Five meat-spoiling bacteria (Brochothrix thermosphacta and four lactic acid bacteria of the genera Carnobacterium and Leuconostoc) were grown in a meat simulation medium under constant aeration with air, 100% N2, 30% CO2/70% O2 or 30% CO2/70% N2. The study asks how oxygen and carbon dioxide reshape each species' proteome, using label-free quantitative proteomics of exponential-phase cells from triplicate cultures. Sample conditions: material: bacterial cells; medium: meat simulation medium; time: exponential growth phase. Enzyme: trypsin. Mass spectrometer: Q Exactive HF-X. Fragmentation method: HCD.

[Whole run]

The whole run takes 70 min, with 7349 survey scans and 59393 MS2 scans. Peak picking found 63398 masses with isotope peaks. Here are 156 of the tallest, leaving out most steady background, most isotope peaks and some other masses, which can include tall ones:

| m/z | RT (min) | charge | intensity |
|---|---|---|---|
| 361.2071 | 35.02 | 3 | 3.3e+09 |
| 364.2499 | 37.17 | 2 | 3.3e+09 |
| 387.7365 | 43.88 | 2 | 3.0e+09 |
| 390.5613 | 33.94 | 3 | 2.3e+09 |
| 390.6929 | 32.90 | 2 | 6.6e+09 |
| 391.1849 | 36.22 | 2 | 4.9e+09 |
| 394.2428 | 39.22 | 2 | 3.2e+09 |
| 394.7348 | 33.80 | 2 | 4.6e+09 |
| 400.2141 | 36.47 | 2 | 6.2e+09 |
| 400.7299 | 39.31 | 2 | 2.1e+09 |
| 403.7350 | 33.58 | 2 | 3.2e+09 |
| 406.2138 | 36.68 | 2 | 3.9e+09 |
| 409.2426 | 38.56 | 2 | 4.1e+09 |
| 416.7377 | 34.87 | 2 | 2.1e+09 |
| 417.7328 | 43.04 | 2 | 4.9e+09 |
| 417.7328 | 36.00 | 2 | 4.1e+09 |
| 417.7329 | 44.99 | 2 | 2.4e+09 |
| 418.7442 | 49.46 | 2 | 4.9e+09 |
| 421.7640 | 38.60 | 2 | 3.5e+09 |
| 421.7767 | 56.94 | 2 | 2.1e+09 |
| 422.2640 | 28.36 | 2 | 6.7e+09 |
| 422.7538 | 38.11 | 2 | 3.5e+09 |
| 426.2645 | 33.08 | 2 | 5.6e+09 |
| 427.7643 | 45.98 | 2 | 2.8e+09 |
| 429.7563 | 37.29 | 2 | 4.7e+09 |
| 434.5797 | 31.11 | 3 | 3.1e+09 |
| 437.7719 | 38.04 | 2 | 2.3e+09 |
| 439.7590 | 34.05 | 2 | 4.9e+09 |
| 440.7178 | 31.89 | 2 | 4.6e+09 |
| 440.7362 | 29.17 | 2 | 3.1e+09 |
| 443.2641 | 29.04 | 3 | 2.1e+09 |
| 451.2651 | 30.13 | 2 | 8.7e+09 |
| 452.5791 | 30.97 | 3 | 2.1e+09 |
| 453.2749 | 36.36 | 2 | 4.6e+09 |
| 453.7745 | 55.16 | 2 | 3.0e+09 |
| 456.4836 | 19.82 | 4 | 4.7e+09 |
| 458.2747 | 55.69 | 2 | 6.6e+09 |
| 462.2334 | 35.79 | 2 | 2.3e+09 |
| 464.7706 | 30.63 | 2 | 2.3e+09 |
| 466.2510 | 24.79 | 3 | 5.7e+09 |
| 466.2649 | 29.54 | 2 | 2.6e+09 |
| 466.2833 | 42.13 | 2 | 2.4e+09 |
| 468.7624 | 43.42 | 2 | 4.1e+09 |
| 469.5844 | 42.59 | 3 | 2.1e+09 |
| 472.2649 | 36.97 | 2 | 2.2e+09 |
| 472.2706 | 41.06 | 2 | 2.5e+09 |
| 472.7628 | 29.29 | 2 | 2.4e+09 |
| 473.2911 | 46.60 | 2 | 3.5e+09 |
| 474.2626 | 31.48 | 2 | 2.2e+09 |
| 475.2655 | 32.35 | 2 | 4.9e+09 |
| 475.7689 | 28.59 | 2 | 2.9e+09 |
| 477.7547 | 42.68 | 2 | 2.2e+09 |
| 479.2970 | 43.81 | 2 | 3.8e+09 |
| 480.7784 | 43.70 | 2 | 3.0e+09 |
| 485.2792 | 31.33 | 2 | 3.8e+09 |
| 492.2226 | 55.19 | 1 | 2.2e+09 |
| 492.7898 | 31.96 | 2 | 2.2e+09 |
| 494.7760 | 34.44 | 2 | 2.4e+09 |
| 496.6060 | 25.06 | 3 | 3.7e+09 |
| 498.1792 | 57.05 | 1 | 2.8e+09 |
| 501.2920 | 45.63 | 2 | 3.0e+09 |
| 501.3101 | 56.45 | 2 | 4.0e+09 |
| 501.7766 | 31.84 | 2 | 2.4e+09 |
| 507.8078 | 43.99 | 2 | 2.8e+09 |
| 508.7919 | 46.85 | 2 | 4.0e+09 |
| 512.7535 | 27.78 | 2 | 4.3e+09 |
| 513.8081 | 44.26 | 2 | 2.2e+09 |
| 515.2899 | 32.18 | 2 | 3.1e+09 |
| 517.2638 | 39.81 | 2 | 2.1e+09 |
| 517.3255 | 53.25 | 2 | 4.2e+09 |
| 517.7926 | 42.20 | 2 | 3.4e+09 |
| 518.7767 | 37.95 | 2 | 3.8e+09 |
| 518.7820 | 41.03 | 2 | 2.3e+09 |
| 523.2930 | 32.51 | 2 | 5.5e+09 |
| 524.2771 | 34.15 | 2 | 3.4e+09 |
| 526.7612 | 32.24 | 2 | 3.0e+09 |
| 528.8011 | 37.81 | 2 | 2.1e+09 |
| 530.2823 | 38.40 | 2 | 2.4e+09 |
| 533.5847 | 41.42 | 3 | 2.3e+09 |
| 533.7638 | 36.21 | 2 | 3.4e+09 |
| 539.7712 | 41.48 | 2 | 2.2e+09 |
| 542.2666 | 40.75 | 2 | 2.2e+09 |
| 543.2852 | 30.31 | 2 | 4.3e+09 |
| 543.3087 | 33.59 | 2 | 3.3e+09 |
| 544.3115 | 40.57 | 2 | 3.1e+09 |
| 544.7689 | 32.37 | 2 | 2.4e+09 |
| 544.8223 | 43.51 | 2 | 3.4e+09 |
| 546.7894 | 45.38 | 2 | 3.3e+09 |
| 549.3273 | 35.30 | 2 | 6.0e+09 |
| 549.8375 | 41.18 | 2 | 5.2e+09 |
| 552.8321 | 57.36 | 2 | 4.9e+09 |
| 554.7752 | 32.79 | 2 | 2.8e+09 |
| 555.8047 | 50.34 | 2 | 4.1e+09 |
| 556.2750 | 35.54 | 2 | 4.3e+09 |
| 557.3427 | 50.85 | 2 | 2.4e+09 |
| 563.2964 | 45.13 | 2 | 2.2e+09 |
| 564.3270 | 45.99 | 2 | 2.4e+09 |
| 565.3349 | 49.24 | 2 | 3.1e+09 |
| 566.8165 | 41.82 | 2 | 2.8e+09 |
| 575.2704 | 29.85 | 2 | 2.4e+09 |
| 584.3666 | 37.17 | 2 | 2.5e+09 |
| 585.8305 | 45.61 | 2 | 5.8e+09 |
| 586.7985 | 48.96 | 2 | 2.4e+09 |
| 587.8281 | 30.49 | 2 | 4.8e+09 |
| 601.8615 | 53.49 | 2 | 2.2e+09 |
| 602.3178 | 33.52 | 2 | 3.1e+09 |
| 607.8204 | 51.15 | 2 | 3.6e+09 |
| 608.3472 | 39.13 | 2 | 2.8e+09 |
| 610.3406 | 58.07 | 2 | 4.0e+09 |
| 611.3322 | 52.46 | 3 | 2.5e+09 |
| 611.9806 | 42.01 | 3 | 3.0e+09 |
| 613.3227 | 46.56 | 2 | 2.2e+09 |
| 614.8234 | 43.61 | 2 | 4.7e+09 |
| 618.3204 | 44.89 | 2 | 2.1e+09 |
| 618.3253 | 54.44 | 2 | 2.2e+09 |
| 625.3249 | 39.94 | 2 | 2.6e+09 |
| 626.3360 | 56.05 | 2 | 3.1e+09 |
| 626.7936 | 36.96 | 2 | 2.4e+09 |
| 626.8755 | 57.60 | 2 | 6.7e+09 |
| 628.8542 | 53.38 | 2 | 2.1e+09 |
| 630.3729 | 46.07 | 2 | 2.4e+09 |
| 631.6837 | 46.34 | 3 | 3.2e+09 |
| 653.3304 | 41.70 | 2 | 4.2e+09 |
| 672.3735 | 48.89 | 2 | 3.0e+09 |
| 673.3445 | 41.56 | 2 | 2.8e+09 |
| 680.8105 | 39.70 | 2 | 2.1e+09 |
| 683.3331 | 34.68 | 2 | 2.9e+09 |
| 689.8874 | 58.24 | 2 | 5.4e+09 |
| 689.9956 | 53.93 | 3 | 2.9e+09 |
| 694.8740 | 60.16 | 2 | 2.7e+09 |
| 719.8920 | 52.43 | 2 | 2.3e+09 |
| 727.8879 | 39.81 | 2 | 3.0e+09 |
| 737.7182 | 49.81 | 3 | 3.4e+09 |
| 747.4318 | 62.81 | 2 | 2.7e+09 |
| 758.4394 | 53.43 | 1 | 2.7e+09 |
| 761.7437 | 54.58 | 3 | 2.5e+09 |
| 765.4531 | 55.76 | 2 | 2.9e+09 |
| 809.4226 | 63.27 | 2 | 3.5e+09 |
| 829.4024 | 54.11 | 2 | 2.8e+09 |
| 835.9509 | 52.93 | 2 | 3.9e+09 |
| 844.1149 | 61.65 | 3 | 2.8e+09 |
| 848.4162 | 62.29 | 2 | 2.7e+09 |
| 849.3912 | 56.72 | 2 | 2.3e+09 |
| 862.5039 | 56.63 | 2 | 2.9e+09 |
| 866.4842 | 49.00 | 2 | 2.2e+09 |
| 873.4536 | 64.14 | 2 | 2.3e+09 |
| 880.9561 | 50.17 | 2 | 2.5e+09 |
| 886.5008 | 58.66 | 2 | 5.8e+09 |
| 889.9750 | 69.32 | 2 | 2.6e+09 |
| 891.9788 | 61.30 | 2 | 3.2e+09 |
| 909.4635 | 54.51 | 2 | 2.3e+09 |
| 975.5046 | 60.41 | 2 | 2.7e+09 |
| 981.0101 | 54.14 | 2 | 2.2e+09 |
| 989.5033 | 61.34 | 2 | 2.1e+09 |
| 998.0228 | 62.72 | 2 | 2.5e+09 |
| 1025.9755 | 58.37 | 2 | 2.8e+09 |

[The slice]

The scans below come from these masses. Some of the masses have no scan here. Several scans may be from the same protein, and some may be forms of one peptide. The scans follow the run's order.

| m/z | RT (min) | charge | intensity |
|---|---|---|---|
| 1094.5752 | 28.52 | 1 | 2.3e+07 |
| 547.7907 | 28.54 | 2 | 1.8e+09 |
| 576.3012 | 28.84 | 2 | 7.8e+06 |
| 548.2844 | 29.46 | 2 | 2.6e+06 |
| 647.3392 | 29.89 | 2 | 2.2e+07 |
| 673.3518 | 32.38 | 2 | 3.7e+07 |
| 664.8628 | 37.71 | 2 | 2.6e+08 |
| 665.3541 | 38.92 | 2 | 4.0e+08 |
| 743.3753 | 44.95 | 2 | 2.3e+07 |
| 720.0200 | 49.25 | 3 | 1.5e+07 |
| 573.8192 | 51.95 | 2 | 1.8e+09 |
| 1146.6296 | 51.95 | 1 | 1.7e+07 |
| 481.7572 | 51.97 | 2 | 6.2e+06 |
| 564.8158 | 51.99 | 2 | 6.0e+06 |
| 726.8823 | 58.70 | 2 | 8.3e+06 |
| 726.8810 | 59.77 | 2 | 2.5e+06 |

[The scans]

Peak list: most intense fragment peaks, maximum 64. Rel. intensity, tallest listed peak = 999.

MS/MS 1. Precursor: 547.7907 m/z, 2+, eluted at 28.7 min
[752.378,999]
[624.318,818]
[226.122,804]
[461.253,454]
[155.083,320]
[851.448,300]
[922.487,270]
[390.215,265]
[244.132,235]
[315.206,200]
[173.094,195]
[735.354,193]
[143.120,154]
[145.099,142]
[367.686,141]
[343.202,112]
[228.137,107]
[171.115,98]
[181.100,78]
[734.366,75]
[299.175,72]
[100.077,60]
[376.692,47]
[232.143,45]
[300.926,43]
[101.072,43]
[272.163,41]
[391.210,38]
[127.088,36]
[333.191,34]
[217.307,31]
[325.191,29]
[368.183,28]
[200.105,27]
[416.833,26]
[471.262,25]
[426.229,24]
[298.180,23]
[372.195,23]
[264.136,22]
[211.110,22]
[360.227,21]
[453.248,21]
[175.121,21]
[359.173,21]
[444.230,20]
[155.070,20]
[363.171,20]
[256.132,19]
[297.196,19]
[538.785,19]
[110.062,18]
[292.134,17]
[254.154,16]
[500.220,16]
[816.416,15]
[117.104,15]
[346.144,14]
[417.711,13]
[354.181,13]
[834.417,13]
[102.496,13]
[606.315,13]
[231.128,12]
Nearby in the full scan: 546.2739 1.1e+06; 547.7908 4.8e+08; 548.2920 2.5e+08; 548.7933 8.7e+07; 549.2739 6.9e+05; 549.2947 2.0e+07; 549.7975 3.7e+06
Peaks accounted for: y1 +R (175.121) | y2 +G (232.143) | y3 +T (333.191) | y4 +G (390.215) | y5 +A (461.253) | y5^2 (231.128) | y6 +Y (624.318) | y7 +Q (752.378) | y7^2 (376.692) | y8 +V (851.448) | y8^2 (426.229) | y9 +A (922.487) | b2 +AT (173.094) | b3 +A (244.132) | b4 +V (343.202) | b5 +Q (471.262) | y5-NH3 (444.230) | y7-H2O (734.366) | y7-NH3 (735.354) | y7-H2O^2 (367.686) | y7-NH3^2 (368.183) | y8-NH3 (834.417) | y8-NH3^2 (417.711) | b2-H2O (155.083) | b3-H2O (226.122) | b4-H2O (325.191) | b5-H2O (453.248) | a2 (145.099) | a4 (315.206) | precursor-H2O^2 (538.785) | internal AV-CO (143.120) | internal AV (171.115) | internal VQ (228.137) | internal TAV-H2O (254.154) | internal QY-CO (264.136) | internal TAV (272.163) | internal QY (292.134) | internal AVQ (299.175) | internal QYA (363.171) | imm(Q) (101.072)
Sequence: ATAVQYAGTGR (firm, 99%)

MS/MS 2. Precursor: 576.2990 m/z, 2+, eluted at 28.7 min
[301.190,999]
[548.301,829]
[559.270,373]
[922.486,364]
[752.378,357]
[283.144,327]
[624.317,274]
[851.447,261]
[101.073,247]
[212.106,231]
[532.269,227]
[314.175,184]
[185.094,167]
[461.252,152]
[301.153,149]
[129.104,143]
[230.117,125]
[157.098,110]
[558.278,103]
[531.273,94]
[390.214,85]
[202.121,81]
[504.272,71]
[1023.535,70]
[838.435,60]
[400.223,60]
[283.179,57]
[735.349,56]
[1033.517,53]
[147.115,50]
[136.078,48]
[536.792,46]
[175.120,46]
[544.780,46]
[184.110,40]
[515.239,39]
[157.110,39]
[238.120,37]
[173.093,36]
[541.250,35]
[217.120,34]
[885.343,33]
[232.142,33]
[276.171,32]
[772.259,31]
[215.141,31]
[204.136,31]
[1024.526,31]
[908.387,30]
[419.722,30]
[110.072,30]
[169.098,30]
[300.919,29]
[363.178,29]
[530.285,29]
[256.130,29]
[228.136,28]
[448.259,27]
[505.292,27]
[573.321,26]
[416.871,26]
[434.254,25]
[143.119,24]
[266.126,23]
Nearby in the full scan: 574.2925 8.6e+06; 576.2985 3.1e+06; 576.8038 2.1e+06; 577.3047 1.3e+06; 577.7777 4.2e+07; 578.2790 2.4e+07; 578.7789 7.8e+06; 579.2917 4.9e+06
Relative to scan 1, this peptide measures about 57.02 Da heavier. Recurring here: that scan's y1, y2, y4, y5, y6, y7, y8 and y9. Moved by the same mass: scan 1's b2 to 230.117, b3 to 301.153, b4 to 400.223.
Peaks accounted for: y1 +R (175.120) | y2 +G (232.142) | y4 +GT (390.214) | y5 +A (461.252) | y6 +Y (624.317) | y7 +Q (752.378) | y8 +V (851.447) | y9 +A (922.486) | y10 +T (1023.535) | b2 +(cam)-AT (230.117) | b3 +A (301.153) | b4 +V (400.223) | y1-H2O (157.110) | y7-NH3 (735.349) | b2-H2O (212.106) | b3-H2O (283.144) | a1 (101.073) | a2 (202.121) | imm(Y) (136.078)
Sequence: (cam)-ATAVQYAGTGR (good, 85%)

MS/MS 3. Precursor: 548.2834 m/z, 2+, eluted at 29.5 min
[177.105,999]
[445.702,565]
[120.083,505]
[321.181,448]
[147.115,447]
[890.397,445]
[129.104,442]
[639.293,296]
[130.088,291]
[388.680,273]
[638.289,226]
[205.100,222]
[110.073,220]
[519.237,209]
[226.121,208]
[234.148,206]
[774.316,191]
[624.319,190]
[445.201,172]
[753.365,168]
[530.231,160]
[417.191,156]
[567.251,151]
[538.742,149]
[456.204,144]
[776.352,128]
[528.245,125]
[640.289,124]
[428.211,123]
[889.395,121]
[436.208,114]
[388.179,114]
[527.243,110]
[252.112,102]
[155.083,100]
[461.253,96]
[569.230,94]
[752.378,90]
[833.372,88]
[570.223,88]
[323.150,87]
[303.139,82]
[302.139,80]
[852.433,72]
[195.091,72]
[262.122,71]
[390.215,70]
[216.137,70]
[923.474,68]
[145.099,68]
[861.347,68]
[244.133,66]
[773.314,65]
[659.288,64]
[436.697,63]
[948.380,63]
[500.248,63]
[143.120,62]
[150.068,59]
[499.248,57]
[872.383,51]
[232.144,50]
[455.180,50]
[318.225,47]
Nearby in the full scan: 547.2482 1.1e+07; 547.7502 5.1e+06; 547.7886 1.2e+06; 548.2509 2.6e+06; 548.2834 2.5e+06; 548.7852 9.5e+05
Relative to scan 1, the neutral mass is about 0.99 Da heavier. Recurring here: that scan's b3, y2, y4, y5 and y6. Moved by the same mass: that scan's y7 to 753.365, y8 to 852.433, y9 to 923.474.
Peaks accounted for: y2 +GR (232.144) | y4 +GT (390.215) | y5 +A (461.253) | y6 +Y (624.319) | y7 +Q(deam) (753.365) | y8 +V (852.433) | y9 +A (923.474) | b3 +ATA (244.133) | b2-H2O (155.083) | b3-H2O (226.121) | a2 (145.099) | a3 (216.137)
Sequence: ATAVQ(deam)YAGTGR (good, 90%)

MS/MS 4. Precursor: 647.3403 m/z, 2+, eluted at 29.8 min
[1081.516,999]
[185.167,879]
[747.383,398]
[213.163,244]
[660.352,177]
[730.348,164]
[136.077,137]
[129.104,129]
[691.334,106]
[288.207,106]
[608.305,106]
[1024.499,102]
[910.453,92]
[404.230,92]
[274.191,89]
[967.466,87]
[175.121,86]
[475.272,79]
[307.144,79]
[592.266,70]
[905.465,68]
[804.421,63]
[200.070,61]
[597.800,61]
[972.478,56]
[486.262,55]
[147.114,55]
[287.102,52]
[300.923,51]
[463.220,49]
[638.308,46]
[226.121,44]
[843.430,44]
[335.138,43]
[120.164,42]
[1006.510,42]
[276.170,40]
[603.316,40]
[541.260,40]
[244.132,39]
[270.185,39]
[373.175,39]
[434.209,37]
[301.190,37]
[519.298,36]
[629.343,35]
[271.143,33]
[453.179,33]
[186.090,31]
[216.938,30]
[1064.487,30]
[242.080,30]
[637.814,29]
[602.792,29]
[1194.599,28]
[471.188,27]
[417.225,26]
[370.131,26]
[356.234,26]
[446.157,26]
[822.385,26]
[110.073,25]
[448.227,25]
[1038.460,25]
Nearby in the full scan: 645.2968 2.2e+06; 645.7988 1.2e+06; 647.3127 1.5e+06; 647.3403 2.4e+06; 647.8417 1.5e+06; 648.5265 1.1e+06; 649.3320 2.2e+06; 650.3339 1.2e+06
Peaks accounted for: y1 +R (175.121) | y2 +T (276.170) | y4 +GA (404.230) | y5 +A (475.272) | y7 +GQ (660.352) | y8 +S (747.383) | y9 +Y (910.453) | y10 +G (967.466) | y11 +G (1024.499) | y12 +G (1081.516) | y12^2 (541.260) | y13 +I (1194.599) | y13^2 (597.800) | b2 +VI (213.163) | b3 +G (270.185) | y8-NH3 (730.348) | y12-NH3 (1064.487) | a2 (185.167) | internal GQ (186.090) | internal GGGY (335.138) | imm(Y) (136.077)
Sequence: VIGGGYSGQAGATR (firm, 99%)

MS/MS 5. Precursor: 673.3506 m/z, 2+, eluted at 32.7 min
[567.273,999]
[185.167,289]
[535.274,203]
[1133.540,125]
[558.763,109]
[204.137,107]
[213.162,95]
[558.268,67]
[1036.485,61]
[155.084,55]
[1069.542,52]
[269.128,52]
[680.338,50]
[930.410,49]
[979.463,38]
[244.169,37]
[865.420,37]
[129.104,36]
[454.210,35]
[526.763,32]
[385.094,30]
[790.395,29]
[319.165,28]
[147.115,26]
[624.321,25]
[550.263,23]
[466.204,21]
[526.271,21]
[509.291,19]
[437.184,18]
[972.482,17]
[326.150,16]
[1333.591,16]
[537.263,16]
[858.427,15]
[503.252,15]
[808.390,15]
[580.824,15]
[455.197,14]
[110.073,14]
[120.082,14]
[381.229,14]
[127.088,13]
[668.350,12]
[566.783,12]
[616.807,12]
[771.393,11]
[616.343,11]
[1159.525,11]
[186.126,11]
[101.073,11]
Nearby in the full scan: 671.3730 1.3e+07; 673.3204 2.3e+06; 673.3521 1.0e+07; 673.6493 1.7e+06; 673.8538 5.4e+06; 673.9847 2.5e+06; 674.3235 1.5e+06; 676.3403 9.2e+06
Peaks accounted for: y1 +K (147.115) | y2 +G (204.137) | y3 +N(deam) (319.165) | y4 +M(ox) (466.204) | y6 +IT (680.338) | y7 +Q (808.390) | y8 +G (865.420) | y9 +N (979.463) | y10 +G (1036.485) | y11 +P (1133.540) | y11^2 (567.273) | y12^2 +V (616.807) | b2 +LV (213.162) | y1-H2O (129.104) | y2-H2O (186.126) | y5-CH4SO (503.252) | y10-CH4SO (972.482) | y11-CH4SO (1069.542) | y11-CH4SO^2 (535.274) | y11-H2O^2 (558.268) | y11-NH3^2 (558.763) | a2 (185.167) | internal PG-CO (127.088) | internal PG (155.084) | internal PGN (269.128) | internal PGNG (326.150) | internal PGNGQ (454.210) | imm(Q) (101.073)
Sequence: LVPGNGQITM(ox)N(deam)GK (firm, 99%)

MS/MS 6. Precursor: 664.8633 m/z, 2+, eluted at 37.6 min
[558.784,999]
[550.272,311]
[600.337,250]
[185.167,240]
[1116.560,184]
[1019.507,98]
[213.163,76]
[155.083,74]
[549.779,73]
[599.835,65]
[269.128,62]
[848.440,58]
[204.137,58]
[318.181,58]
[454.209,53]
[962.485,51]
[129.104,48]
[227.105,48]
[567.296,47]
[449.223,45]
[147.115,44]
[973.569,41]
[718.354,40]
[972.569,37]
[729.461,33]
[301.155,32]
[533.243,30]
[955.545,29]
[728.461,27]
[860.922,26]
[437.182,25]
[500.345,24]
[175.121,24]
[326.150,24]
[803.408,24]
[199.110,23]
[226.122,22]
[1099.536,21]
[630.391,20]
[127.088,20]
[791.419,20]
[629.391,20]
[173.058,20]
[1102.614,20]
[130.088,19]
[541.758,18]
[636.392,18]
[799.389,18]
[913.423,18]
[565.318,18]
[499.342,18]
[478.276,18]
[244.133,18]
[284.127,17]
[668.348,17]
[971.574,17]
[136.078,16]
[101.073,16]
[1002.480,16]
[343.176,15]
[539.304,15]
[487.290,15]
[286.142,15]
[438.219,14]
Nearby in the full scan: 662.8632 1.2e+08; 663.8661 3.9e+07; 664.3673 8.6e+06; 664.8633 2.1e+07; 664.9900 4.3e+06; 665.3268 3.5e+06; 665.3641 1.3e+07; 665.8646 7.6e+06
Relative to scan 5, this peptide measures about 16.97 Da lighter. Recurring here: that scan's b2, y1 and y2. Moved by the same mass: that scan's y4 to 449.223, y7 to 791.419, y8 to 848.440, y9 to 962.485, y10 to 1019.507.
Peaks accounted for: y1 +K (147.115) | y2 +G (204.137) | y3 +N (318.181) | y4 +M (449.223) | y5 +T (550.272) | y7 +QI (791.419) | y8 +G (848.440) | y9 +N (962.485) | y10 +G (1019.507) | y11 +P (1116.560) | y11^2 (558.784) | b2 +LV (213.163) | y1-H2O (129.104) | y1-NH3 (130.088) | y3-NH3 (301.155) | y5-NH3 (533.243) | y10-NH3 (1002.480) | y11-NH3 (1099.536) | y11-H2O^2 (549.779) | a2 (185.167) | internal PG-CO (127.088) | internal PG (155.083) | internal PGN (269.128) | internal PGNG (326.150) | internal PGNGQ (454.209) | internal PGNGQI (567.296) | imm(Q) (101.073)
Sequence: LVPGNGQITMNGK (firm, 99%)

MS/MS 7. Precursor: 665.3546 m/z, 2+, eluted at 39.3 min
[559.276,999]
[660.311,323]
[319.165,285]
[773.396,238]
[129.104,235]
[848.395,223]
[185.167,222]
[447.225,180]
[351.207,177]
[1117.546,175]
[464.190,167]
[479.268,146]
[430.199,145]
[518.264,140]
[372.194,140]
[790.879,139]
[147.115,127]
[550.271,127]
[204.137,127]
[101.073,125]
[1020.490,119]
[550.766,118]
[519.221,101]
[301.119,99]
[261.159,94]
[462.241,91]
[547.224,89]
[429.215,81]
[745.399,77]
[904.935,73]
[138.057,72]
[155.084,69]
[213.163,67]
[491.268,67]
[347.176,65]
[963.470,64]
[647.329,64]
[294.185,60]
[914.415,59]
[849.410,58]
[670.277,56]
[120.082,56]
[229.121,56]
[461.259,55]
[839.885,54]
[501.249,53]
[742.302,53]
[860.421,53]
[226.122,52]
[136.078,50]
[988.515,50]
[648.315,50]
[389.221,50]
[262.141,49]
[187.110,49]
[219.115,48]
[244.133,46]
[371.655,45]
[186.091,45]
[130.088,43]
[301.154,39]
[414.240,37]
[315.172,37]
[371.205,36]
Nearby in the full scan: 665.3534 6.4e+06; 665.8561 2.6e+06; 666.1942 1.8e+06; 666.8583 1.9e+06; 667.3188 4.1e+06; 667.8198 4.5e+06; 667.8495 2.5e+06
Against scan 6, the neutral mass is about 0.98 Da heavier. The peaks in common include scan 6's b2, y1 and y2. Moved by the same mass, divided by the ion's charge: that scan's y3 to 319.165, y9 to 963.470, y10 to 1020.490, y11 to 1117.546, y11^2 to 559.276.
Peaks accounted for: y1 +K (147.115) | y2 +G (204.137) | y3 +N(deam) (319.165) | y9 (963.470) | y10 +G (1020.490) | y11 +P (1117.546) | y11^2 (559.276) | b2 +LV (213.163) | y1-H2O (129.104) | y1-NH3 (130.088) | y2-NH3 (187.110) | y3-H2O (301.154) | y11-H2O^2 (550.271) | y11-NH3^2 (550.766) | a2 (185.167) | imm(Q) (101.073)
Sequence: LVPGNGQITMN(deam)GK (fair, 75%); or LVPGN(deam)GQITMNGK (speculative, 20%)
The peaks do not settle the modification site.

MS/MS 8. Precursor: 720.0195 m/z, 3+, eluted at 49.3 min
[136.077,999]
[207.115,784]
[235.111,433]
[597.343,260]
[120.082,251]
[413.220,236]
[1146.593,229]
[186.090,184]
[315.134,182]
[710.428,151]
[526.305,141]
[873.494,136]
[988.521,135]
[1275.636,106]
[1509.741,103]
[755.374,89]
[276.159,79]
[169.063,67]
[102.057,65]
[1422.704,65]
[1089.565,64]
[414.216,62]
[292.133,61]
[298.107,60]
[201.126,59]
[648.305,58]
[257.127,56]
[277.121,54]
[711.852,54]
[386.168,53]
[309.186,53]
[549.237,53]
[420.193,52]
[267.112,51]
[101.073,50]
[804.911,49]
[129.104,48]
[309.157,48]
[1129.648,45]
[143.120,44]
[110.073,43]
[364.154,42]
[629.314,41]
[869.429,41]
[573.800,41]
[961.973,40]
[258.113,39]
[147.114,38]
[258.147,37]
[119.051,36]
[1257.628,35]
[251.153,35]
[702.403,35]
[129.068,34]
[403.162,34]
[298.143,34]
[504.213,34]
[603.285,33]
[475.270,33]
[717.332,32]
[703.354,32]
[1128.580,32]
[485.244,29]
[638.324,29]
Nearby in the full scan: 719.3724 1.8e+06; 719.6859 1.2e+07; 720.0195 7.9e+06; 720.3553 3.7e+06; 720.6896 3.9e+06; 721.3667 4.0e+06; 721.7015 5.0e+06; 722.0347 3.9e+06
Peaks accounted for: nothing assigned
Sequence: unknown

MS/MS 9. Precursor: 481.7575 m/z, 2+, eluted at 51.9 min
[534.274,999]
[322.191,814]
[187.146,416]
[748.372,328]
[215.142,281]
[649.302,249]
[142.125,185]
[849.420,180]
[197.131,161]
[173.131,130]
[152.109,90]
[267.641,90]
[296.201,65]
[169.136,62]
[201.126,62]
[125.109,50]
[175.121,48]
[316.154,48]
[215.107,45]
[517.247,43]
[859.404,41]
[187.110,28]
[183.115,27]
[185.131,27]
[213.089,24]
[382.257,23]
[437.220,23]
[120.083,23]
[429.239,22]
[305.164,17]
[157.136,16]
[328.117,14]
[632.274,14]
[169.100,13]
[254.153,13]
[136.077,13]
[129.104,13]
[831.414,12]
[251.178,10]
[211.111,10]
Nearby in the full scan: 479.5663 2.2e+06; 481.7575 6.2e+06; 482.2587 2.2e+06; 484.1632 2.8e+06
Peaks accounted for: y1 +R (175.121) | y2 +F (322.191) | y3 +D (437.220) | y4 +P (534.274) | y4^2 (267.641) | y5 +D (649.302) | y6 +V (748.372) | y7 +T (849.420) | b2 +LT (215.142) | b4 +VD (429.239) | y2-NH3 (305.164) | y4-NH3 (517.247) | y5-NH3 (632.274) | y7-H2O (831.414) | b2-H2O (197.131) | b3-H2O (296.201) | a2 (187.146) | internal TV-CO (173.131) | internal TV-H2O (183.115) | internal VD-CO (187.110) | internal TV (201.126) | internal DP (213.089) | internal VD (215.107) | internal TVD (316.154) | internal DPD (328.117) | imm(F) (120.083)
Sequence: LTVDPDFR (firm, 99%)

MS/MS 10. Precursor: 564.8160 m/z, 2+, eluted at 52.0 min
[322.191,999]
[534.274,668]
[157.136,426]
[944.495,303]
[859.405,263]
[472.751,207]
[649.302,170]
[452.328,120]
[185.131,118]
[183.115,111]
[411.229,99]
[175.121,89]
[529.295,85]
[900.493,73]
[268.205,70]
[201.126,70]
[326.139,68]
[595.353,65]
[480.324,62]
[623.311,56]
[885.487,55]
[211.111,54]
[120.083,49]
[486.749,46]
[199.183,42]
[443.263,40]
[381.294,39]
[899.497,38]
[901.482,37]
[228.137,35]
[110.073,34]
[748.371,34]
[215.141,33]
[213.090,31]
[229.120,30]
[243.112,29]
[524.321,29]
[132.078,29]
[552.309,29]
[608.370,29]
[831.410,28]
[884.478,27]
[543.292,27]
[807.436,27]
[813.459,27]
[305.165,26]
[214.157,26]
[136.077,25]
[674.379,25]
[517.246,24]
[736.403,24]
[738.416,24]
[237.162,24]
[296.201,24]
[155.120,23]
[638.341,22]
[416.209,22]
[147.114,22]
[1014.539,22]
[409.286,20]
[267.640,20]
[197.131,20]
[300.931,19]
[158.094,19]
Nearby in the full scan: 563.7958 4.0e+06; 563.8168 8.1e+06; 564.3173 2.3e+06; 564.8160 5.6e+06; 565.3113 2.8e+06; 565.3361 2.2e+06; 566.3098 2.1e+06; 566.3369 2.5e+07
Relative to scan 9, this peptide measures about 166.12 Da heavier. The two peak together, so the shorter may have broken off the longer in the ion source. Shared peaks include that scan's y1, y2, y4, y5 and y6. Shifted by that mass: that scan's b4 to 595.353 (b6 here).
Peaks accounted for: y1 +R (175.121) | y2 +F (322.191) | y4 +PD (534.274) | y5 +D (649.302) | y6 +V (748.371) | y7 +T(-h2o) (831.410) | y7^2 (416.209) | y8 +L (944.495) | y8^2 (472.751) | y9^2 +L (529.295) | b2 +AL (185.131) | b5 +LT(-h2o)V (480.324) | b6 +D (595.353) | b8 +PD (807.436) | y1-NH3 (158.094) | y2-NH3 (305.165) | y4-NH3 (517.246) | a2 (157.136) | a5 (452.328) | internal T(-h2o)V-CO (155.120) | internal T(-h2o)V (183.115) | internal LT(-h2o) (197.131) | internal DP (213.090) | internal LT(-h2o)V (296.201) | internal LLT(-h2o)V (409.286) | internal LT(-h2o)VD (411.229) | imm(F) (120.083)
Sequence: ALLT(-h2o)VDPDFR (good, 90%)

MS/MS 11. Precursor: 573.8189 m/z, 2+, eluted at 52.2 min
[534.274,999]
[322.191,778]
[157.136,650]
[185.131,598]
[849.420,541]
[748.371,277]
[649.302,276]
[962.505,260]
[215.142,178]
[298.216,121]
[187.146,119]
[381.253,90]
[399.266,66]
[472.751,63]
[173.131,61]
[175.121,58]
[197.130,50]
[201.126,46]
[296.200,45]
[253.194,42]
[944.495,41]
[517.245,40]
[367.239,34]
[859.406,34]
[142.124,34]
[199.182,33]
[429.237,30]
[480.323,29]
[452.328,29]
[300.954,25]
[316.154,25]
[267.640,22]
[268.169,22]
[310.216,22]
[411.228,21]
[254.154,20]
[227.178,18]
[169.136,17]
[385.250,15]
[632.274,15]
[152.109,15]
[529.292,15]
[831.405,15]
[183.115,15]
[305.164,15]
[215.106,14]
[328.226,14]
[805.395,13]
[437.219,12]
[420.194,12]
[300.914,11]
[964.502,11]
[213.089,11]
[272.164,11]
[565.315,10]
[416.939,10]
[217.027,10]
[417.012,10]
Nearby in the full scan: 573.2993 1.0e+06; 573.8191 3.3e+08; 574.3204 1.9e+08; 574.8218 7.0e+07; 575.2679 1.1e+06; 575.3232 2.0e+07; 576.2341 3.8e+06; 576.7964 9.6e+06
Compared with scan 10, the neutral mass is about 18.01 Da heavier. Recurring here: that scan's b2, y1, y2, y4, y5 and y6. Shifted by that mass: scan 10's y7 to 849.420, y8 to 962.505.
Peaks accounted for: y1 +R (175.121) | y2 +F (322.191) | y3 +D (437.219) | y4 +P (534.274) | y5 +D (649.302) | y6 +V (748.371) | y7 +T (849.420) | y8 +L (962.505) | b2 +AL (185.131) | b3 +L (298.216) | b4 +T (399.266) | y2-NH3 (305.164) | y3-NH3 (420.194) | y4-NH3 (517.245) | y5-NH3 (632.274) | y7-H2O (831.405) | y8-H2O (944.495) | y8-H2O^2 (472.751) | y9-H2O^2 (529.292) | b4-H2O (381.253) | b5-H2O (480.323) | a2 (157.136) | internal TV-CO (173.131) | internal TV-H2O (183.115) | internal LT-CO (187.146) | internal LT-H2O (197.130) | internal LL-CO (199.182) | internal TV (201.126) | internal DP (213.089) | internal VD (215.106) | internal LT (215.142) | internal LL (227.178) | internal LLT-H2O (310.216) | internal TVD (316.154) | internal LLT (328.226) | internal LTVD (429.237)
Sequence: ALLTVDPDFR (firm, 99%)

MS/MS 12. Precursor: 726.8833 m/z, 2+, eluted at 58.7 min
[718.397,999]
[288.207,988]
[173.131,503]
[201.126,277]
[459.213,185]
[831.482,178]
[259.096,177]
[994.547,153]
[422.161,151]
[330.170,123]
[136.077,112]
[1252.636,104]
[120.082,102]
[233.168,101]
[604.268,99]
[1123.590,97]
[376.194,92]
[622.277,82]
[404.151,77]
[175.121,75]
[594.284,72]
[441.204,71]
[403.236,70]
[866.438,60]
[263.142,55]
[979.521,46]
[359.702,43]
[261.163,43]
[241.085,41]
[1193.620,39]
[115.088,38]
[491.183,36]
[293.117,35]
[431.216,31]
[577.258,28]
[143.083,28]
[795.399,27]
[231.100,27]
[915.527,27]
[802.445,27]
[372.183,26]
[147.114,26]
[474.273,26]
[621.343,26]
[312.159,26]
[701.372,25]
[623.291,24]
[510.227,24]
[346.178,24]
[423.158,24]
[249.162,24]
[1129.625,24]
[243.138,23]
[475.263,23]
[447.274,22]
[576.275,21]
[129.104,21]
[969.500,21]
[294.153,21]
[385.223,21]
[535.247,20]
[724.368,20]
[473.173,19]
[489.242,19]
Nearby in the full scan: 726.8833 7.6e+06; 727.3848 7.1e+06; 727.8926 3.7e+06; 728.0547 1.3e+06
Peaks accounted for: y1 +R (175.121) | y2 +L (288.207) | y3 +N(deam) (403.236) | y4 +A (474.273) | y5 +F (621.343) | y6 +P (718.397) | y6^2 (359.702) | y7 +I (831.482) | y8 +Y (994.547) | y9 +E (1123.590) | y10 +E (1252.636) | b2 +SI (201.126) | b3 +E (330.170) | b4 +E (459.213) | b5 +Y (622.277) | y3-H2O (385.223) | y6-NH3 (701.372) | b3-H2O (312.159) | b4-H2O (441.204) | b5-H2O (604.268) | a2 (173.131) | a4 (431.216) | a5 (594.284) | internal EE-CO (231.100) | internal EE-H2O (241.085) | internal IE (243.138) | internal EE (259.096) | internal EY (293.117) | internal IEE (372.183) | internal EEY-H2O (404.151) | internal EEY (422.161) | internal IEEY (535.247) | imm(F) (120.082) | imm(Y) (136.077)
Sequence: SIEEYIPFAN(deam)LR (firm, 99%)

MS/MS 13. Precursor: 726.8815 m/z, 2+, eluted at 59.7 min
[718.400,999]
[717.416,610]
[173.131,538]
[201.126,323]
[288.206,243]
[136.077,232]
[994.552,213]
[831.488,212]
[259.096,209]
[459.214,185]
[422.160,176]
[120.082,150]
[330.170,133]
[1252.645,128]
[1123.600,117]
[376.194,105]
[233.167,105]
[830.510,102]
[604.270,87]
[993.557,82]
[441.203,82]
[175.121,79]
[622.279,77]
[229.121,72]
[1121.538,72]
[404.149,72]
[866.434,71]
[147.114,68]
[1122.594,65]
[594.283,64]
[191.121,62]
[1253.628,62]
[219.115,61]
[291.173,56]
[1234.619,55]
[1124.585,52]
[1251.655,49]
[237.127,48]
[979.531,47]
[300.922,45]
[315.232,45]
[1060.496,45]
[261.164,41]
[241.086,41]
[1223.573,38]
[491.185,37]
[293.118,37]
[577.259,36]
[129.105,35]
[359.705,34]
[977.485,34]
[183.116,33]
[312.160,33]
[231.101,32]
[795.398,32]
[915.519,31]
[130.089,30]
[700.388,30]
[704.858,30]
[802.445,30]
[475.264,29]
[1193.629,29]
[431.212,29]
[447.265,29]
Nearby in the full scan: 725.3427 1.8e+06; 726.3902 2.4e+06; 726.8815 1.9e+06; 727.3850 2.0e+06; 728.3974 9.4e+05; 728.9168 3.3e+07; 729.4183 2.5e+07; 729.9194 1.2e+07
Same precursor as scan 12. The peaks in common include that scan's y1, y2, y6, y6^2, y7, y8, y9 and y10.
Peaks accounted for: y1 +R (175.121) | y2 +L (288.206) | y6 (718.400) | y6^2 (359.705) | y7 +I (831.488) | y8 +Y (994.552) | y9 +E (1123.600) | y10 +E (1252.645) | b2 +SI (201.126) | b3 +E (330.170) | b4 +E (459.214) | b5 +Y (622.279) | y10-H2O (1234.619) | b2-H2O (183.116) | b3-H2O (312.160) | b4-H2O (441.203) | b5-H2O (604.270) | a2 (173.131) | a5 (594.283) | internal FA-CO (191.121) | internal FA (219.115) | internal N(deam)L (229.121) | internal EE-CO (231.101) | internal EE-H2O (241.086) | internal EE (259.096) | internal EY (293.118) | internal EEY-H2O (404.149) | internal EEY (422.160) | imm(F) (120.082) | imm(Y) (136.077)
Sequence: SIEEYIPFAN(deam)LR (good, 95%)

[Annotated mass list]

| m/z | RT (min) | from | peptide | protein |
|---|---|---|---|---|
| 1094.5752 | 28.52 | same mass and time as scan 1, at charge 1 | ATAVQYAGTGR | rpsI |
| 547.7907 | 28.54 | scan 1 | ATAVQYAGTGR | rpsI |
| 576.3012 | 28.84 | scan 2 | (cam)-ATAVQYAGTGR | rpsI |
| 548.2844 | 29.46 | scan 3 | ATAVQ(deam)YAGTGR | rpsI |
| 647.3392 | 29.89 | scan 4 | VIGGGYSGQAGATR | rpsI |
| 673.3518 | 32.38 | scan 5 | LVPGNGQITM(ox)N(deam)GK | rpsI |
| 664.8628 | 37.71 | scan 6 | LVPGNGQITMNGK | rpsI |
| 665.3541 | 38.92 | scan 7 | LVPGNGQITMN(deam)GK (site uncertain) | rpsI |
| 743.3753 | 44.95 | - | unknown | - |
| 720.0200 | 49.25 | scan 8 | unknown | - |
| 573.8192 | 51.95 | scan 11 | ALLTVDPDFR | rpsI |
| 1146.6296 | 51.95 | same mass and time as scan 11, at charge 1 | ALLTVDPDFR | rpsI |
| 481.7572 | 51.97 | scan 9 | LTVDPDFR | rpsI |
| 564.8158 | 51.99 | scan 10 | ALLT(-h2o)VDPDFR | rpsI |
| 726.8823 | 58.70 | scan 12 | SIEEYIPFAN(deam)LR | rpsI |
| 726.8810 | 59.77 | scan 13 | SIEEYIPFAN(deam)LR | rpsI |

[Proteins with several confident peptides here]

- Scans 1, 2, 3, 4, 5, 6, 7, 9, 10, 11, 12 and 13: 6 peptides of Small ribosomal subunit protein uS9 (rpsI, A0A9Q3SWA7). These scans cover residues 2-12, 22-46, 68-81 and 87-96 of its 131 residues.